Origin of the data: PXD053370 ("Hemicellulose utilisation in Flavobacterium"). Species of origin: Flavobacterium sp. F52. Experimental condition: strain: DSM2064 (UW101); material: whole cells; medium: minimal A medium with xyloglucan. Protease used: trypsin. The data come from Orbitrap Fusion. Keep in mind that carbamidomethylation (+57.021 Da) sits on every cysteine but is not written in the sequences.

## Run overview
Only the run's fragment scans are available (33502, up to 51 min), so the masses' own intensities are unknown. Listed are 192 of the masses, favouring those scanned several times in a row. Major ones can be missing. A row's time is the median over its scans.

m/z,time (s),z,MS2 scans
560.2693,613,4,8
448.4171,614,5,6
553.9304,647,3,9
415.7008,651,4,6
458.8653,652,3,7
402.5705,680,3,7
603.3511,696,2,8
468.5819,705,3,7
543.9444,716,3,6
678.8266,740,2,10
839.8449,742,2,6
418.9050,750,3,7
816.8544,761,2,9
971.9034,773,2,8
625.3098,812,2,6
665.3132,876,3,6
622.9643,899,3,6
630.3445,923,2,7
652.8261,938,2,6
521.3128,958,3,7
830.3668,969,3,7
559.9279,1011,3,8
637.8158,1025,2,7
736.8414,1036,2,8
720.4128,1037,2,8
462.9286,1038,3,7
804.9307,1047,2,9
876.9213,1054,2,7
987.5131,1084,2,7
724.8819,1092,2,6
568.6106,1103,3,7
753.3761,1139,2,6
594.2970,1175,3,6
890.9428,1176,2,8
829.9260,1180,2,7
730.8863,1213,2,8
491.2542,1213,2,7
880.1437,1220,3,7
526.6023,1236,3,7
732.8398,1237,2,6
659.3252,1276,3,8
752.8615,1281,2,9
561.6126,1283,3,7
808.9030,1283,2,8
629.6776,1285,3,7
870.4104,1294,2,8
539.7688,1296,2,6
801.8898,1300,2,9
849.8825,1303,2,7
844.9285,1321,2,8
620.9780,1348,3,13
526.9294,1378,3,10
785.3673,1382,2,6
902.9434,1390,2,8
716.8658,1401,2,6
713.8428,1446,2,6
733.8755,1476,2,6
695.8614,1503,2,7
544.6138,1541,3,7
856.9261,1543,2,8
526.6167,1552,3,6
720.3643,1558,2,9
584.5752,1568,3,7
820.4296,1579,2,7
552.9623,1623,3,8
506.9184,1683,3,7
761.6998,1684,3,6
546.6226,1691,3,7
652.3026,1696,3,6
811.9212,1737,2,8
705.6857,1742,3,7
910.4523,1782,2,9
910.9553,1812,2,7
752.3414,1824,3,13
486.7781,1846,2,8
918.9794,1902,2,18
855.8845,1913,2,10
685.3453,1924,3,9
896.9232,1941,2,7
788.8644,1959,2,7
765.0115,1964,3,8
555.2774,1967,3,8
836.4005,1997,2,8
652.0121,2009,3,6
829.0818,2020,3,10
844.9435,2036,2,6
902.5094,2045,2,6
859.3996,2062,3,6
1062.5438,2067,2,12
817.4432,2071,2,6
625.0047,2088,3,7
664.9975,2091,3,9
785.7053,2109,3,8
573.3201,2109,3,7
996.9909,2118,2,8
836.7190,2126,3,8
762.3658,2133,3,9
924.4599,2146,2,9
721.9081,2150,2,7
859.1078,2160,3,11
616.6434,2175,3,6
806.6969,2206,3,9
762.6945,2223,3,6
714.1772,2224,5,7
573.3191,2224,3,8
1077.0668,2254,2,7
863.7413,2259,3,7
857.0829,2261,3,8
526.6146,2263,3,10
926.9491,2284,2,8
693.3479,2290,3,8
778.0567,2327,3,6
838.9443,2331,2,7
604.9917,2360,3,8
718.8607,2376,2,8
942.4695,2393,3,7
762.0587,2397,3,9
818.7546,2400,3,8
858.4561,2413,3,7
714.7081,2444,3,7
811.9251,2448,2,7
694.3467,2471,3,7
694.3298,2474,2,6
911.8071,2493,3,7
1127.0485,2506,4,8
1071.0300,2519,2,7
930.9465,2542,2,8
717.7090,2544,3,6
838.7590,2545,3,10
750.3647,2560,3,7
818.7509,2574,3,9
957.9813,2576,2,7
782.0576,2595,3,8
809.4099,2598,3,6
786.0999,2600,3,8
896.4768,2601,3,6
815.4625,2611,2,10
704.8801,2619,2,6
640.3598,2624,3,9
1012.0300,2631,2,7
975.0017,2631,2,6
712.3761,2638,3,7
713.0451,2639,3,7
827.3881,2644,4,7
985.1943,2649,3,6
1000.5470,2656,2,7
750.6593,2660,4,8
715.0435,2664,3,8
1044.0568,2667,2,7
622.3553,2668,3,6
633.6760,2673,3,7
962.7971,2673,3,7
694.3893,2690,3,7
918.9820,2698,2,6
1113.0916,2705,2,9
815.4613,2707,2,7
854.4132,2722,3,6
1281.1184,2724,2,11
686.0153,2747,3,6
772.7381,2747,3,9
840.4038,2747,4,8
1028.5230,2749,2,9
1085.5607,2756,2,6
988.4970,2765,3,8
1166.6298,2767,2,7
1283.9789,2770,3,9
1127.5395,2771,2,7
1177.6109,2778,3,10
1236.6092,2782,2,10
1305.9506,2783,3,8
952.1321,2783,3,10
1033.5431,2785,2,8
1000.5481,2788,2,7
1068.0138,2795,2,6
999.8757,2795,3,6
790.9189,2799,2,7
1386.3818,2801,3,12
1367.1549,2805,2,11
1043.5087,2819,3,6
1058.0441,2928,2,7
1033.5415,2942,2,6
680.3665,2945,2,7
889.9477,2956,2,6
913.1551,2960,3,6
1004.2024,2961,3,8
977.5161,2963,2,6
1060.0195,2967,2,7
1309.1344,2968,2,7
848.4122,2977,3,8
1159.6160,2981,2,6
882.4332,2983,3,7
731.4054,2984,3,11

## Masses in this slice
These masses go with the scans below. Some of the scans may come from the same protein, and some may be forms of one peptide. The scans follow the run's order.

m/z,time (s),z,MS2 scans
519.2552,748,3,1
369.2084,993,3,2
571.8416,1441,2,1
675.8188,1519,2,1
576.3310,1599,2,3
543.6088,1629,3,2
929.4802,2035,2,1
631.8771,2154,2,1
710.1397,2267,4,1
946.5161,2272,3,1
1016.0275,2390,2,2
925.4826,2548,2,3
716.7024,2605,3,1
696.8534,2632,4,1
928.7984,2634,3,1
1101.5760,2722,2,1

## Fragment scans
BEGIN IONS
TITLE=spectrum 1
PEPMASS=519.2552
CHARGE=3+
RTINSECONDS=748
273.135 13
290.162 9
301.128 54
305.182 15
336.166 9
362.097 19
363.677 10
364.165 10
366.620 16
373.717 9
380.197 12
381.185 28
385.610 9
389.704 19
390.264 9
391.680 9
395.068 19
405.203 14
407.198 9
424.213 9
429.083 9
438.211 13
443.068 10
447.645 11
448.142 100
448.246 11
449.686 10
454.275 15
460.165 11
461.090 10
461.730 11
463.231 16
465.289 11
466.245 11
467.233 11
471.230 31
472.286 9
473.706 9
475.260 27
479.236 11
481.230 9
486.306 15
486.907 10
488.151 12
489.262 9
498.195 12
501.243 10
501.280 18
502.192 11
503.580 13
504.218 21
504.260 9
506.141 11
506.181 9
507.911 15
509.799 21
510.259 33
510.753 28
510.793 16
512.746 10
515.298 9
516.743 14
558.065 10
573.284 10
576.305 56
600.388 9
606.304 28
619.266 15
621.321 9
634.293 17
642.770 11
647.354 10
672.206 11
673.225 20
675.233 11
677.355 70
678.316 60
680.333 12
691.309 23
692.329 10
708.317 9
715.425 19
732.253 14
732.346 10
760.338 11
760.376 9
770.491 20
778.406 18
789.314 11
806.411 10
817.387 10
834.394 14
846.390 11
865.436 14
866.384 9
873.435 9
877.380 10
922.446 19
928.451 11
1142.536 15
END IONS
Fragment matches: 475.260 is y4, 576.305 is y5 +T, 677.355 is y6 +T, 778.406 is y7 +T, 389.704 is y7++, 865.436 is y8 +S, 922.446 is y9 +G, 461.730 is y9++, 1142.536 is y11 +GY, 301.128 is b2 +HY, 471.230 is b4 +IG, 634.293 is b5 +Y, 691.309 is b6 +G, 760.376 is y7-H2O, 381.185 is y7-NH3++, 424.213 is y8-H2O++, 760.338 is b7-H2O, 273.135 is a2, 606.304 is a5
Putative peptide: HYIGYGSTTTGKDR
Reliability: firm
Not ruled out: none

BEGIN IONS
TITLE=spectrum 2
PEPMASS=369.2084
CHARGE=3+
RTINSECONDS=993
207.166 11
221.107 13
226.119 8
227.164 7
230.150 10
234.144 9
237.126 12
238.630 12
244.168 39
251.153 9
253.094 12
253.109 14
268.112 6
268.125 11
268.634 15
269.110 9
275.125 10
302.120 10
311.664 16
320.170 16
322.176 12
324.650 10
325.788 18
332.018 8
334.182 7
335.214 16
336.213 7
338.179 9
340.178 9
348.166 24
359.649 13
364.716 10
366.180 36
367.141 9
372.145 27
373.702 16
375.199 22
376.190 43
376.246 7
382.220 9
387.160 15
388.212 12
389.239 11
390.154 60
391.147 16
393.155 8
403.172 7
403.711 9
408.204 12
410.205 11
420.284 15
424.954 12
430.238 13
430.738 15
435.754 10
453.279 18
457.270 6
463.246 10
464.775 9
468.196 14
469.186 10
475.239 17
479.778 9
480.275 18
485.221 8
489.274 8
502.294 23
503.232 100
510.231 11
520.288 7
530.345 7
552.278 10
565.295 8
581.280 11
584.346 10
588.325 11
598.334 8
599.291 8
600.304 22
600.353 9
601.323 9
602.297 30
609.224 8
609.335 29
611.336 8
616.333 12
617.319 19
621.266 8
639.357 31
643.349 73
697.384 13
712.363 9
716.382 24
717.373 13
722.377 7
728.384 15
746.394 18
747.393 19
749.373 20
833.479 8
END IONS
Fragment matches: 244.168 is y2 +PK, 609.335 is y5 +HDI, 746.394 is y6 +H, 373.702 is y6++, 430.238 is y7++ +I, 479.778 is y8++ +V, 749.373 is b6, 728.384 is y6-H2O, 616.333 is b5-H2O, 366.180 is b6-H2O++
Putative peptide: FVIHHDIPK
Reliability: good
Not ruled out: none

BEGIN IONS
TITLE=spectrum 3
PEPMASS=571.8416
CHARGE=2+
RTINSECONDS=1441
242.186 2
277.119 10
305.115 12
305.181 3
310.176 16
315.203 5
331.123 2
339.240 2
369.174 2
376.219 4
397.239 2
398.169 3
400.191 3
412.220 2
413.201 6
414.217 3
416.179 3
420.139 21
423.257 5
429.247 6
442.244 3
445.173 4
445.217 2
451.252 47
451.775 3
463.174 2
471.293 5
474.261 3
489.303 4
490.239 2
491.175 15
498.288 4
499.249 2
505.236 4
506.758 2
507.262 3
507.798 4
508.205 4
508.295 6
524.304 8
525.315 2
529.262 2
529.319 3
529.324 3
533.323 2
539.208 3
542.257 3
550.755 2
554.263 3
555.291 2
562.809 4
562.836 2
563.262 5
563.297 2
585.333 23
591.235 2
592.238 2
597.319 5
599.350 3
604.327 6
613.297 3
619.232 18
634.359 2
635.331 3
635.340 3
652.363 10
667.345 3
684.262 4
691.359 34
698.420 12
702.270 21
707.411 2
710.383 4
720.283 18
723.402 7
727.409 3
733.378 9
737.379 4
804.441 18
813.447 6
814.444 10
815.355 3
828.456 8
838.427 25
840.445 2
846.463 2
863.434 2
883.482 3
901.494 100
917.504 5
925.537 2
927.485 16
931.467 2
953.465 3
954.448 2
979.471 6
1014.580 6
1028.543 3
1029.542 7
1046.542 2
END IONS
Fragment matches: 305.181 is y3 +SAK, 376.219 is y4 +A, 489.303 is y5 +I, 604.327 is y6 +D, 691.359 is y7 +S, 804.441 is y8 +L, 901.494 is y9 +P, 451.252 is y9++, 1014.580 is y10 +L, 507.798 is y10++, 242.186 is b2 +KL, 339.240 is b3 +P, 925.537 is b9, 471.293 is y5-H2O, 883.482 is y9-H2O, 442.244 is y9-H2O++, 562.836 is parent-H2O++, 413.201 is PLSD internal, 597.319 is PLSDIA internal
Putative peptide: KLPLSDIASAK
Reliability: firm
Not ruled out: none

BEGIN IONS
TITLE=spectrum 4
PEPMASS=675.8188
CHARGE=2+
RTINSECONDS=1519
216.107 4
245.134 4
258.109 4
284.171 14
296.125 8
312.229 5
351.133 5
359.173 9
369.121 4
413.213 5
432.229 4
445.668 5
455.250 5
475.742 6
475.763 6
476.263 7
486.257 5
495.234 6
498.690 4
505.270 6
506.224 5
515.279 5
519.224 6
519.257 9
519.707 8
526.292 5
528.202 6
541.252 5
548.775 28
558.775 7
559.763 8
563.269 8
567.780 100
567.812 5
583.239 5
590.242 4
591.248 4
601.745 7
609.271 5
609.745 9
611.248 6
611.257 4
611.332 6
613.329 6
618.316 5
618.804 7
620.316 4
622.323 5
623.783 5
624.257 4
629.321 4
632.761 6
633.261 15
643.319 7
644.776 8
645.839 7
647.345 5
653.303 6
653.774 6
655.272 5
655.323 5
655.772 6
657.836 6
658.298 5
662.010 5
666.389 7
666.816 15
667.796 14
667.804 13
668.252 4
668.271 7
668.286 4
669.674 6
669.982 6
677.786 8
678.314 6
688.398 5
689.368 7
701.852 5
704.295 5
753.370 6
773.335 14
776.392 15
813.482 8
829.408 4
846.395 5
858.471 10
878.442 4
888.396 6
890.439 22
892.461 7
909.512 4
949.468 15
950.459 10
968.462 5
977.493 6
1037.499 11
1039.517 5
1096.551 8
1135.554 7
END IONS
Fragment matches: 284.171 is y2 +HK, 413.213 is y3 +E, 526.292 is y4 +I, 613.329 is y5 +S, 776.392 is y6 +Y, 890.439 is y7 +N, 1037.499 is y8 +F, 519.257 is y8++, 567.780 is y9++ +P, 558.775 is y9-H2O++, 296.125 is b3-H2O, 666.816 is parent-H2O++, 359.173 is PFN internal
Putative peptide: DTPFNYSIEHK
Reliability: firm
Not ruled out: none

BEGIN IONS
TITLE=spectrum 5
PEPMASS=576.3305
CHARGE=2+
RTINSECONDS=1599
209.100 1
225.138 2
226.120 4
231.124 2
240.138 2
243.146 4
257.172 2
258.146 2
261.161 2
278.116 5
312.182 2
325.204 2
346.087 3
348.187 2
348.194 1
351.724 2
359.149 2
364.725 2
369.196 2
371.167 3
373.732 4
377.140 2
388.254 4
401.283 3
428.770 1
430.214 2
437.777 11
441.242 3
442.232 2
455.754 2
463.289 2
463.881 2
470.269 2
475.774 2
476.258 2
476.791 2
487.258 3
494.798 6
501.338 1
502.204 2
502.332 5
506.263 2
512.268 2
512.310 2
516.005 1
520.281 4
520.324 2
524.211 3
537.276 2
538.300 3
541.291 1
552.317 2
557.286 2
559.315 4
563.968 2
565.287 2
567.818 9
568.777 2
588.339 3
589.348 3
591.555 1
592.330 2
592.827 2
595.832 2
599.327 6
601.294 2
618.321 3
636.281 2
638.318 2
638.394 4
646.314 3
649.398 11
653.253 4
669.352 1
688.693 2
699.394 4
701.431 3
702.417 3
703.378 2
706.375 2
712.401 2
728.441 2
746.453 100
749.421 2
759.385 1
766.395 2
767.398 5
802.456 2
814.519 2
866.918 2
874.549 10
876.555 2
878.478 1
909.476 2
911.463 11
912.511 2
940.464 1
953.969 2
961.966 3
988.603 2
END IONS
Fragment matches: 401.283 is y3 +LLR, 502.332 is y4 +T, 649.398 is y5 +F, 325.204 is y5++, 746.453 is y6 +P, 373.732 is y6++, 874.549 is y7 +K, 437.777 is y7++, 988.603 is y8 +N, 494.798 is y8++, 278.116 is b2 +YN, 728.441 is y6-H2O, 364.725 is y6-H2O++, 428.770 is y7-H2O++, 567.818 is parent-NH3++, 243.146 is NK internal
Putative peptide: YNKPFTLLR
Reliability: firm
Not ruled out: none
Probably mixed in: LKDFNFLQK [z=2] - 388.254 is y3, 618.321 is b5, 878.478 is b7, 911.463 is y7

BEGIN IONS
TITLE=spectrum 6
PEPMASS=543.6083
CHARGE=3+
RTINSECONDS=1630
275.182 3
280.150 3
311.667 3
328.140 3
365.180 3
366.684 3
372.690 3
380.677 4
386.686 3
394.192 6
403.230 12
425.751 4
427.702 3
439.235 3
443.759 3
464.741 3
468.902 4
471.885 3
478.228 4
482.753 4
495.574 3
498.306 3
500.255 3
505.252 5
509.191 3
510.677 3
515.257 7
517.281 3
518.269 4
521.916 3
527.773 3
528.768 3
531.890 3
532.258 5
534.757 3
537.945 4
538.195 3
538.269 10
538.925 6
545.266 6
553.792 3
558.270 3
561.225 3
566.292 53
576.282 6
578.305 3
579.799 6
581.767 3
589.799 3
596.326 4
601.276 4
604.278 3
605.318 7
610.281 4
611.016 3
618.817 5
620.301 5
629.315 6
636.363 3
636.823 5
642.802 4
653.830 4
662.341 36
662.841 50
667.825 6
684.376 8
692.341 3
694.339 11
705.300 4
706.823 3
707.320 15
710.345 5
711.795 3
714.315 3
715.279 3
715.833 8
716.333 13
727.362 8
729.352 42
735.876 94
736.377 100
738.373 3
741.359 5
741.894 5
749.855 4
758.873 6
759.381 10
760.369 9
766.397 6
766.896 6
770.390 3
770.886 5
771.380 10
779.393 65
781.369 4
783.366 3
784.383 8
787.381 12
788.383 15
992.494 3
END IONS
Fragment matches: 403.230 is y3 +EVR, 566.292 is y4 +Y, 729.352 is y5 +Y, 365.180 is y5++, 605.318 is y9++, 662.341 is y10++ +N, 735.876 is y11++ +F, 779.393 is y12++ +S, 576.282 is b5, 787.381 is b7 +PN, 394.192 is b7++, 518.269 is y8-H2O++, 653.830 is y10-NH3++, 727.362 is y11-NH3++, 770.390 is y12-H2O++, 770.886 is y12-NH3++, 558.270 is b5-H2O, 759.381 is a7, 505.252 is SFNR internal, 662.841 is y10++ isotope, 736.377 is y11++ isotope
Putative peptide: ASFNRPNLYYEVR
Reliability: firm
Not ruled out: none

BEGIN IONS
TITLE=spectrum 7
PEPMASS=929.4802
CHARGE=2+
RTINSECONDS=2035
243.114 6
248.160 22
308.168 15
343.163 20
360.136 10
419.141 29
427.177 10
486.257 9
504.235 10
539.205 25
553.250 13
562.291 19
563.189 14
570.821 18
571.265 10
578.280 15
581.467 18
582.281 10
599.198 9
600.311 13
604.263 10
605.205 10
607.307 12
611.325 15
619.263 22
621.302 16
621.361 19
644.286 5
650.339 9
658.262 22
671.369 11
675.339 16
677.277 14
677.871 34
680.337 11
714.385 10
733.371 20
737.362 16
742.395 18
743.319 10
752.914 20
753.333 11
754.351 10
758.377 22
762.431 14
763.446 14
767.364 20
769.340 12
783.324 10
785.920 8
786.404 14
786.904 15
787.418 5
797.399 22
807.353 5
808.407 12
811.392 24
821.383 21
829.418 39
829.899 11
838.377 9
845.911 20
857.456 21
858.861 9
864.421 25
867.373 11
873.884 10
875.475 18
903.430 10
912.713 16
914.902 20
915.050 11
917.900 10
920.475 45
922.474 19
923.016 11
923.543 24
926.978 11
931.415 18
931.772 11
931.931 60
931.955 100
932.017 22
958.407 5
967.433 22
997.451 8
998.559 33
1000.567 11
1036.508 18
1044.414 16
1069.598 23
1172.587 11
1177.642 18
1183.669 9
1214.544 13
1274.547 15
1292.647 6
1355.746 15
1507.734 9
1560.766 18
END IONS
Fragment matches: 248.160 is y2 +TK, 762.431 is y7, 998.559 is y9 +HV, 1069.598 is y10 +A, 677.871 is y13++ +N[+0.9840]GI, 742.395 is y14++ +E, 785.920 is y15++ +S, 829.418 is y16++ +S, 504.235 is b5, 619.263 is b6 +N[+0.9840], 997.451 is b10, 733.371 is y14-H2O++, 658.262 is b7-H2O, 797.399 is b16-NH3++, 920.475 is parent-H2O++, 419.141 is SSEN[+0.9840] internal
Putative peptide: SLSSEN[+0.9840]GIAHVLNSSLTK
Reliability: good
Not ruled out: none

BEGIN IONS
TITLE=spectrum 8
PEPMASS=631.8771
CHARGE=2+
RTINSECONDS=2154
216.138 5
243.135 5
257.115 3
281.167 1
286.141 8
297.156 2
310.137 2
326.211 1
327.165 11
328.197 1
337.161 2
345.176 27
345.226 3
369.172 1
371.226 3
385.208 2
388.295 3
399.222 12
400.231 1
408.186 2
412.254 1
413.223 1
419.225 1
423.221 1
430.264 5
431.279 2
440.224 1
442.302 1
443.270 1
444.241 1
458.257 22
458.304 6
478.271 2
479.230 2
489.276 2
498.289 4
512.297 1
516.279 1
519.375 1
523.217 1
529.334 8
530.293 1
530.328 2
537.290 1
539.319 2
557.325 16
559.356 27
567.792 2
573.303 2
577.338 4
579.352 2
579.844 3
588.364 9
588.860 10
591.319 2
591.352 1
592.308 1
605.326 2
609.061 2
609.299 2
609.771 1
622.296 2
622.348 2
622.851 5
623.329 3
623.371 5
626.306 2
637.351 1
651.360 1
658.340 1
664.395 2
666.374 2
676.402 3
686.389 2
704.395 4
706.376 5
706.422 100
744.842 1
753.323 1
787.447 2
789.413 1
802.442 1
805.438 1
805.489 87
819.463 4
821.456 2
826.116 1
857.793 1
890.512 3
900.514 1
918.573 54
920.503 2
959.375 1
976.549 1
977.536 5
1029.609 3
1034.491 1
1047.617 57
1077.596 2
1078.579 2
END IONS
Fragment matches: 345.226 is y3 +IGR, 458.304 is y4 +L, 559.356 is y5 +T, 706.422 is y6 +F, 805.489 is y7 +V, 918.573 is y8 +I, 1047.617 is y9 +E, 588.364 is y10++ +K, 216.138 is b2 +SK, 345.176 is b3 +E, 458.257 is b4 +I, 557.325 is b5 +V, 704.395 is b6 +F, 805.438 is b7 +T, 328.197 is y3-NH3, 1029.609 is y9-H2O, 579.352 is y10-H2O++, 579.844 is y10-NH3++, 327.165 is b3-H2O, 539.319 is b5-H2O, 686.389 is b6-H2O, 787.447 is b7-H2O, 900.514 is b8-H2O, 430.264 is a4, 529.334 is a5, 676.402 is a6, 623.371 is parent-NH3++, 243.135 is EI internal, 371.226 is KEI internal, 588.860 is y10++ isotope
Putative peptide: SKEIVFTLIGR
Reliability: firm
Not ruled out: none

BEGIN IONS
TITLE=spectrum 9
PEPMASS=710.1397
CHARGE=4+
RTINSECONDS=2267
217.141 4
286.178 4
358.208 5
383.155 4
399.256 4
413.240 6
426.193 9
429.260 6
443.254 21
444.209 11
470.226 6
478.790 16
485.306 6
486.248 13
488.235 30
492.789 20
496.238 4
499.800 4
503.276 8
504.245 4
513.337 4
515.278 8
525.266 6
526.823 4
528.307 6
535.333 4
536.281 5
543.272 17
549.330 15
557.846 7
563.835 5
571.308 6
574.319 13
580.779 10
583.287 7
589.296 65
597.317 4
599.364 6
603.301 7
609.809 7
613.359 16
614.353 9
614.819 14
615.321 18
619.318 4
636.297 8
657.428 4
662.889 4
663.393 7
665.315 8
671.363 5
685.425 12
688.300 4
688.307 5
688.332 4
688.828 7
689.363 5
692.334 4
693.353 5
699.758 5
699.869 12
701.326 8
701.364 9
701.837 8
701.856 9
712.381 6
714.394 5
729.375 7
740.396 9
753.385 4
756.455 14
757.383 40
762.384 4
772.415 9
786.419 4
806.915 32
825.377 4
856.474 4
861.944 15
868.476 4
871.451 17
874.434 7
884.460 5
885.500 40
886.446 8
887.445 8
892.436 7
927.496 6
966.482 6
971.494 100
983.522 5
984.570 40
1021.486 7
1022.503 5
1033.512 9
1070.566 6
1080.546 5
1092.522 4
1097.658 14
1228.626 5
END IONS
Fragment matches: 503.276 is y5, 574.319 is y6 +A, 874.434 is y8 +YH, 971.494 is y9 +P, 486.248 is y9++, 1070.566 is y10 +V, 571.308 is y11++ +A, 1228.626 is y12 +S, 614.819 is y12++, 671.363 is y13++ +I, 699.869 is y14++ +G, 757.383 is y15++ +N[+0.9840], 806.915 is y16++ +V, 927.496 is y18++ +LQ, 485.306 is b4, 685.425 is b6 +SI, 756.455 is b7 +A, 885.500 is b8 +E, 443.254 is b8++, 984.570 is b9 +V, 492.789 is b9++, 1097.658 is b10 +L, 549.330 is b10++, 613.359 is b11++ +Q, 662.889 is b12++ +V, 861.944 is y17-H2O++, 868.476 is b8-NH3, 740.396 is b14-NH3++, 657.428 is a6, 413.240 is IAEV internal, 615.321 is y12++ isotope
Putative peptide: KKVESIAEVLQVN[+0.9840]GISAVPYHAGLDAK
Reliability: firm
Not ruled out: none

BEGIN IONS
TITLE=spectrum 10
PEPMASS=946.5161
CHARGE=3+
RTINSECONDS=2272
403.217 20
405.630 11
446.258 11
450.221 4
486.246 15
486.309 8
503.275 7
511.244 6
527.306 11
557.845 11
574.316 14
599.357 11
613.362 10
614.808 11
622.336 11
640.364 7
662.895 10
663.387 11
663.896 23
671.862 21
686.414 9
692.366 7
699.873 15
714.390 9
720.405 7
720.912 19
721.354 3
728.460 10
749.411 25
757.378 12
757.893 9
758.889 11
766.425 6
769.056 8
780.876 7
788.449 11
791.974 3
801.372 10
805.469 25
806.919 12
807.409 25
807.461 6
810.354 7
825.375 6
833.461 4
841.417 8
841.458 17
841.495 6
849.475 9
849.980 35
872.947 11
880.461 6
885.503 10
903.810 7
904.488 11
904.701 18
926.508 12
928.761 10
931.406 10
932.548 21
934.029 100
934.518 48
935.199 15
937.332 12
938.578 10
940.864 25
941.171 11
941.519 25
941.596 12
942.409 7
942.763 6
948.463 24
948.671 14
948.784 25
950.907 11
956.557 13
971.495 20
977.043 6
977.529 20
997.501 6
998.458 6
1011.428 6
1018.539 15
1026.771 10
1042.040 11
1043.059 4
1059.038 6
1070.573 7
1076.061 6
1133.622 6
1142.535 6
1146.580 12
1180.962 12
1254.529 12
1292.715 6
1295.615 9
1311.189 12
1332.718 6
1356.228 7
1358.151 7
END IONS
The same neutral mass as scan 9, in a different charge state and at about the same time. Recurring here: scan 9's y6, y9, y9++, y10, y12++, y14++, y15++ and y16++.
Fragment matches: 446.258 is y4, 503.275 is y5 +G, 574.316 is y6 +A, 971.495 is y9 +PYH, 486.246 is y9++, 1070.573 is y10 +V, 614.808 is y12++ +SA, 699.873 is y14++ +GI, 757.378 is y15++ +N[+0.9840], 806.919 is y16++ +V, 977.043 is y19++ +VLQ, 1133.622 is y22++ +IAE, 885.503 is b8, 613.362 is b11++ +VLQ, 662.895 is b12++ +V, 720.405 is b13++ +N[+0.9840], 805.469 is b15++ +GI, 934.029 is b18++ +SAV
Putative peptide: KKVESIAEVLQVN[+0.9840]GISAVPYHAGLDAK
Reliability: good
Not ruled out: none

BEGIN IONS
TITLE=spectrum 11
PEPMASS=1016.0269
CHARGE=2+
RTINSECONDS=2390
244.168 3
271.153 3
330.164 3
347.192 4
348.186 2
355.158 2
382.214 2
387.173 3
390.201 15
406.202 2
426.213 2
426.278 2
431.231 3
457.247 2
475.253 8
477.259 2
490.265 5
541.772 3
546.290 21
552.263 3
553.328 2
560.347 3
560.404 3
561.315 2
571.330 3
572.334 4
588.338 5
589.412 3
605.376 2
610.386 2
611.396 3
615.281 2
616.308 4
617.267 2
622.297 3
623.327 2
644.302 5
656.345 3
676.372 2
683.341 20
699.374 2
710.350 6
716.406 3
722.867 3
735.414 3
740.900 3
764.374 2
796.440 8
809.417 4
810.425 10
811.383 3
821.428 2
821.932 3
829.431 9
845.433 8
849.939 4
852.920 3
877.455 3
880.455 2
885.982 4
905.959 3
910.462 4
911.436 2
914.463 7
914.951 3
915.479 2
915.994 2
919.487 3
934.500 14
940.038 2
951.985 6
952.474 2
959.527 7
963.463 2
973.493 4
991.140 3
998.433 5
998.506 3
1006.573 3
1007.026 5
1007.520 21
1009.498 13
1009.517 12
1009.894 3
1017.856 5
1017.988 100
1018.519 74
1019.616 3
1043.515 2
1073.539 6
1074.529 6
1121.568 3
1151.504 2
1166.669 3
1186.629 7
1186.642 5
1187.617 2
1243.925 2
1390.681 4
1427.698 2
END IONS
Fragment matches: 390.201 is y4, 546.290 is y6 +GV, 683.341 is y7 +H, 796.440 is y8 +I, 910.462 is y9 +N, 1073.539 is y10 +Y, 1186.629 is y11 +L, 829.431 is y15++, 885.982 is y16++ +I, 934.500 is y17++ +P, 475.253 is b4, 588.338 is b5 +I, 716.406 is b6 +Q, 845.433 is b7 +E, 1121.568 is b9 +LY, 821.428 is b14++, 849.939 is b15++ +G, 914.463 is b16++ +E, 877.455 is y16-NH3++, 457.247 is b4-H2O, 699.374 is b6-NH3, 905.959 is b16-NH3++, 560.347 is a5, 1007.026 is parent-H2O++, 1007.520 is parent-NH3++, 821.932 is b14++ isotope
Putative peptide: YPITIQELYNIHGVGEGK
Reliability: tentative
Not ruled out: YPITLQELYNIHGVGEGK (tentative)
The sequence fits with Ile and with Leu.

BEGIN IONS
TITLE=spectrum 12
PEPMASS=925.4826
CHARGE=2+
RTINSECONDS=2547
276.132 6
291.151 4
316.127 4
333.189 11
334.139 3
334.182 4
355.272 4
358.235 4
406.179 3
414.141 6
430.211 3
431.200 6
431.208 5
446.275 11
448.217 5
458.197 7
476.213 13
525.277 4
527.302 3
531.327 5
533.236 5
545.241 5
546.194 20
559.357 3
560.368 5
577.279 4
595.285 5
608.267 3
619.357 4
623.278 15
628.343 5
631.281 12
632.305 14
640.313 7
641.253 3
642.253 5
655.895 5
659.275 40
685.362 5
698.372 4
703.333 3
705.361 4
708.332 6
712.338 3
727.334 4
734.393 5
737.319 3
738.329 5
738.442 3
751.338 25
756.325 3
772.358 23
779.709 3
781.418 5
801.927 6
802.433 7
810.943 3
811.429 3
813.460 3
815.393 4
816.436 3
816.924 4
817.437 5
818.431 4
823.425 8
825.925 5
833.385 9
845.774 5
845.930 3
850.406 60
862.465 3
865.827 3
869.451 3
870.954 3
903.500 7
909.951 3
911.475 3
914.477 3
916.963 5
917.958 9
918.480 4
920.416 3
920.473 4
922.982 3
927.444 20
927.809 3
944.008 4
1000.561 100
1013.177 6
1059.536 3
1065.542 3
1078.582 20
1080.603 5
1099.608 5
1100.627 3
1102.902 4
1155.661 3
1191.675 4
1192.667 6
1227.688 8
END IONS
Fragment matches: 333.189 is y3 +GTR, 446.275 is y4 +I, 559.357 is y5 +I, 903.500 is y8 +CAL, 1000.561 is y9 +P, 1099.608 is y10 +V, 1227.688 is y11 +Q, 816.436 is y15++, 476.213 is b5, 623.278 is b6 +F, 751.338 is b7 +Q, 850.406 is b8 +V, 458.197 is b5-H2O, 833.385 is b8-NH3, 448.217 is a5, 595.285 is a6, 916.963 is parent-NH3++, 316.127 is GEF-H2O internal, 334.139 is GEF internal
Putative peptide: FAAGEFQVPCALIIGTR
Reliability: firm
Not ruled out: none

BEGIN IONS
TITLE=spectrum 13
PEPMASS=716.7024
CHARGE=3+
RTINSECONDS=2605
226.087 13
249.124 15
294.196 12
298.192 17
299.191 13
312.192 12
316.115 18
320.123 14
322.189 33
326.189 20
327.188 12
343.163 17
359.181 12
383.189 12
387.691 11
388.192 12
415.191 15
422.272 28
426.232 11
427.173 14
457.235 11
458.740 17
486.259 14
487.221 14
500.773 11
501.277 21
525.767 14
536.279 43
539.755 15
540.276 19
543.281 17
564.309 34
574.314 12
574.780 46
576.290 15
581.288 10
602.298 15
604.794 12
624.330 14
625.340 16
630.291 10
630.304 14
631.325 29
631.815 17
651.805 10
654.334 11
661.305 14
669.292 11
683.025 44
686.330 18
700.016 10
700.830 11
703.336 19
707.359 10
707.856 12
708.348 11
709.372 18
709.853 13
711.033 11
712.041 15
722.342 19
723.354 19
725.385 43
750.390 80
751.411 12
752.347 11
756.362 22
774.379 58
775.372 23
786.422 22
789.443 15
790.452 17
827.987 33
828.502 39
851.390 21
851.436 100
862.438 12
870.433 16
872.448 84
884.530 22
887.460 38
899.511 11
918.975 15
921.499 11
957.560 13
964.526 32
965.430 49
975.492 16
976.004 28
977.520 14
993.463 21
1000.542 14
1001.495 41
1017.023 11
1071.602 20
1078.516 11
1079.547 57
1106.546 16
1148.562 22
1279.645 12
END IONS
Fragment matches: 422.272 is y3 +KFK, 624.330 is y5 +SD, 725.385 is y6 +T, 872.448 is y7 +F, 1001.495 is y8 +E, 1148.562 is y9 +F, 574.780 is y9++, 631.325 is y10++ +I, 918.975 is y15++, 975.492 is y16++ +L, 683.025 is y17+++ +P, 312.192 is b3 +TPL, 426.232 is b4 +N, 540.276 is b5 +N, 703.336 is b6 +Y, 774.379 is b7 +A, 887.460 is b8 +L, 1000.542 is b9 +I, 707.359 is y6-H2O, 708.348 is y6-NH3, 756.362 is b7-H2O, 870.433 is b8-NH3, 711.033 is parent-NH3+++
Putative peptide: TPLNNYALIFEFTSDKFK
Reliability: firm
Not ruled out: none

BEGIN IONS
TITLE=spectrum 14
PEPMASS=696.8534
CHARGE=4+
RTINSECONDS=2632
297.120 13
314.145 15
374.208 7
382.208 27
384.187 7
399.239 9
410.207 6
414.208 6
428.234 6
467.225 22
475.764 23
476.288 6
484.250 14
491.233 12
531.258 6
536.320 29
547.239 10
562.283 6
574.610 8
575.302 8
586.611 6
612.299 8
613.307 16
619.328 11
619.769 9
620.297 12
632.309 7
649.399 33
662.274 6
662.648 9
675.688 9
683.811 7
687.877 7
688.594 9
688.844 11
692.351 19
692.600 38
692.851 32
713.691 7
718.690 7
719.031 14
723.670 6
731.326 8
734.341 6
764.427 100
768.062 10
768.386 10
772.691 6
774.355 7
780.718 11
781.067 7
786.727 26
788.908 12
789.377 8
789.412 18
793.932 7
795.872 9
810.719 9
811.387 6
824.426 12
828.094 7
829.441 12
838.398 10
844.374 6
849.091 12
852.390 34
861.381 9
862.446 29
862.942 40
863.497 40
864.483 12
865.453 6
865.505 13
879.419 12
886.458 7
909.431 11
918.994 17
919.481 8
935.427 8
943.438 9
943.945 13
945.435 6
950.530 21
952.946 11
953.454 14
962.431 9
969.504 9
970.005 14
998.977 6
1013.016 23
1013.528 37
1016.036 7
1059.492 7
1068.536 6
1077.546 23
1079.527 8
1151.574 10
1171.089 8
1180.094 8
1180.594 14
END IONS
Fragment matches: 536.320 is y4, 649.399 is y5 +L, 764.427 is y6 +D, 863.497 is y7 +V, 950.530 is y8 +S, 475.764 is y8++, 788.908 is y13++, 862.446 is y14++ +F, 575.302 is y14+++, 918.994 is y15++ +L, 969.504 is y16++ +T, 1013.016 is y17++ +S, 675.688 is y17+++, 1077.546 is y18++ +E, 718.690 is y18+++, 786.727 is y20+++ +GF, 824.426 is y21+++ +I, 314.145 is b3 +QAN, 484.250 is b5 +IG, 374.208 is y6-NH3++, 1068.536 is y18-H2O++, 1171.089 is y20-NH3++, 297.120 is b3-NH3, 410.207 is b4-NH3, 467.225 is b5-NH3, 613.307 is b6-H2O, 795.872 is b14-NH3++, 852.390 is b15-H2O++, 909.431 is b16-NH3++, 952.946 is b17-NH3++, 1059.492 is b19-H2O++, 692.351 is parent-H2O++++, 692.600 is parent-NH3++++, 692.851 is parent-NH3++++ isotope, 789.412 is y13++ isotope, 862.942 is y14++ isotope, 953.454 is b17-NH3++ isotope, 970.005 is y16++ isotope
Putative peptide: QANIGFESTLFHDFNLSVDLFNKK
Reliability: firm
Not ruled out: none

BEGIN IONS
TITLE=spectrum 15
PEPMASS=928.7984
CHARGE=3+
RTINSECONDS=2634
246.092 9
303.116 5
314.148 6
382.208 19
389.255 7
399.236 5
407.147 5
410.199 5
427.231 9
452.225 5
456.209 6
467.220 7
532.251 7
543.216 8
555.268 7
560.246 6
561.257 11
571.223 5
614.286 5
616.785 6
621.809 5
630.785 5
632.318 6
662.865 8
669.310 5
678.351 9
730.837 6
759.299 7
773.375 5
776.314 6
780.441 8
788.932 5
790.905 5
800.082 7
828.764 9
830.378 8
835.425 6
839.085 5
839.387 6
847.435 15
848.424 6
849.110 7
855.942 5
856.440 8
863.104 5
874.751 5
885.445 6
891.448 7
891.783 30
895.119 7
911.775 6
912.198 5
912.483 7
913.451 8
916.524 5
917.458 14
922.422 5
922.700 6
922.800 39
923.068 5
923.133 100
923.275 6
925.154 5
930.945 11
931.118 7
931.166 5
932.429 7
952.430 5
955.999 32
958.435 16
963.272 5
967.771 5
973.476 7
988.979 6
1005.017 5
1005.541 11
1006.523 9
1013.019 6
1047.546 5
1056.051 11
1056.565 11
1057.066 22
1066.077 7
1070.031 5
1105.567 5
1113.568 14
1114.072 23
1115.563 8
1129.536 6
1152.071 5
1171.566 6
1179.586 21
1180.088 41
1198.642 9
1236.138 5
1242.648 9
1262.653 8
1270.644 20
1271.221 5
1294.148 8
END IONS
Fragment matches: 389.255 is y3 +NKK, 662.865 is y11++, 1013.019 is y17++, 1179.586 is y20++ +GFE, 1236.138 is y21++ +I, 314.148 is b3 +QAN, 427.231 is b4 +I, 730.837 is b13++, 410.199 is b4-NH3, 467.220 is b5-NH3, 614.286 is b6-NH3, 830.378 is b8-NH3, 399.236 is a4, 922.800 is parent-H2O+++, 923.133 is parent-NH3+++, 1180.088 is y20++ isotope
Putative peptide: QANIGFESTLFHDFNLSVDLFNKK
Reliability: tentative
Not ruled out: none

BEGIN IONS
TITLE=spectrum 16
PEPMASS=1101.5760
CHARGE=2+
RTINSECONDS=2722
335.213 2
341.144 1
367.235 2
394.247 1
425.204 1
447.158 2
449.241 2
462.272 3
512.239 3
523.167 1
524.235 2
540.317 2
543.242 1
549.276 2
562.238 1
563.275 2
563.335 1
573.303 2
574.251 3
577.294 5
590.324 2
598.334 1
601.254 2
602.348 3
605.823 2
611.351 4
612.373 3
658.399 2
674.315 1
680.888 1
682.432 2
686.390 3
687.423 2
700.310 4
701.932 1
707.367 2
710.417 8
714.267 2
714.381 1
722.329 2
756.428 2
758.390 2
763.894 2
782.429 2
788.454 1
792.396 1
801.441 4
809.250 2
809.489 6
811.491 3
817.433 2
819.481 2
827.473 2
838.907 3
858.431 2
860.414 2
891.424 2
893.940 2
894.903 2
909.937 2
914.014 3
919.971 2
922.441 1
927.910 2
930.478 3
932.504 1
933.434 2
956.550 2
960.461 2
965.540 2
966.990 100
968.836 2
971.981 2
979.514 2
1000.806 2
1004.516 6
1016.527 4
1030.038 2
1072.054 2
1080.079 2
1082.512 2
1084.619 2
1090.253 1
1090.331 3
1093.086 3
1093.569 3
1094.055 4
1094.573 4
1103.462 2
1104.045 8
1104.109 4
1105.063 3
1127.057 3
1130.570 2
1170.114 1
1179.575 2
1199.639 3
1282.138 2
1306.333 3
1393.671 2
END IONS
Fragment matches: 462.272 is y4, 577.294 is y5 +D, 1393.671 is y12, 966.990 is y17++, 1016.527 is y18++ +V, 367.235 is b4, 611.351 is b6 +PF, 710.417 is b7 +V, 809.489 is b8 +V, 956.550 is b9 +F, 1084.619 is b10 +Q, 1199.639 is b11 +D, 909.937 is y16-NH3++, 1093.086 is parent-NH3++, 341.144 is QDP internal, 540.317 is PPFVV internal
Putative peptide: LGVPPFVVFQDPSIEDMALK
Reliability: tentative
Not ruled out: LGVPPFVVFQDPSLEDMALK (tentative)
The sequence fits with Ile and with Leu.

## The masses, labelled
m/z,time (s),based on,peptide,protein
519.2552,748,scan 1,HYIGYGSTTTGKDR,-
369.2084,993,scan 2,FVIHHDIPK,DNA helicase RecQ (A0A444VVT6)
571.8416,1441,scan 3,KLPLSDIASAK,DNA helicase RecQ (A0A444VVT6)
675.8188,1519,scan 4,DTPFNYSIEHK,-
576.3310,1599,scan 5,YNKPFTLLR,-
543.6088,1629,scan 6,ASFNRPNLYYEVR,DNA helicase RecQ (A0A444VVT6)
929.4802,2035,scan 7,SLSSEN[+0.9840]GIAHVLNSSLTK,DNA helicase RecQ (A0A444VVT6)
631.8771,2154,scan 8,SKEIVFTLIGR,DNA helicase RecQ (A0A444VVT6)
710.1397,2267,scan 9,KKVESIAEVLQVN[+0.9840]GISAVPYHAGLDAK,DNA helicase RecQ (A0A444VVT6)
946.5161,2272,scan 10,KKVESIAEVLQVN[+0.9840]GISAVPYHAGLDAK,DNA helicase RecQ (A0A444VVT6)
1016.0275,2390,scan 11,YPITIQELYNIHGVGEGK (I or L uncertain),DNA helicase RecQ (A0A444VVT6)
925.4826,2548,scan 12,FAAGEFQVPCALIIGTR,-
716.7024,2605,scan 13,TPLNNYALIFEFTSDKFK,-
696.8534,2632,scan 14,QANIGFESTLFHDFNLSVDLFNKK,-
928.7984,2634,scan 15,QANIGFESTLFHDFNLSVDLFNKK (uncertain),-
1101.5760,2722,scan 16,LGVPPFVVFQDPSIEDMALK (I or L uncertain),DNA helicase RecQ (A0A444VVT6)

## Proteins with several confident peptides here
- Scans 2, 3, 6, 7, 8, 9, 10, 11 and 16: 8 peptides of DNA helicase RecQ (NU08_3019, A0A444VVT6, Flavobacterium anhuiense). These scans cover residues 82-99, 204-216, 246-272, 306-314, 434-444, 555-592 and 641-651 of its 731 residues.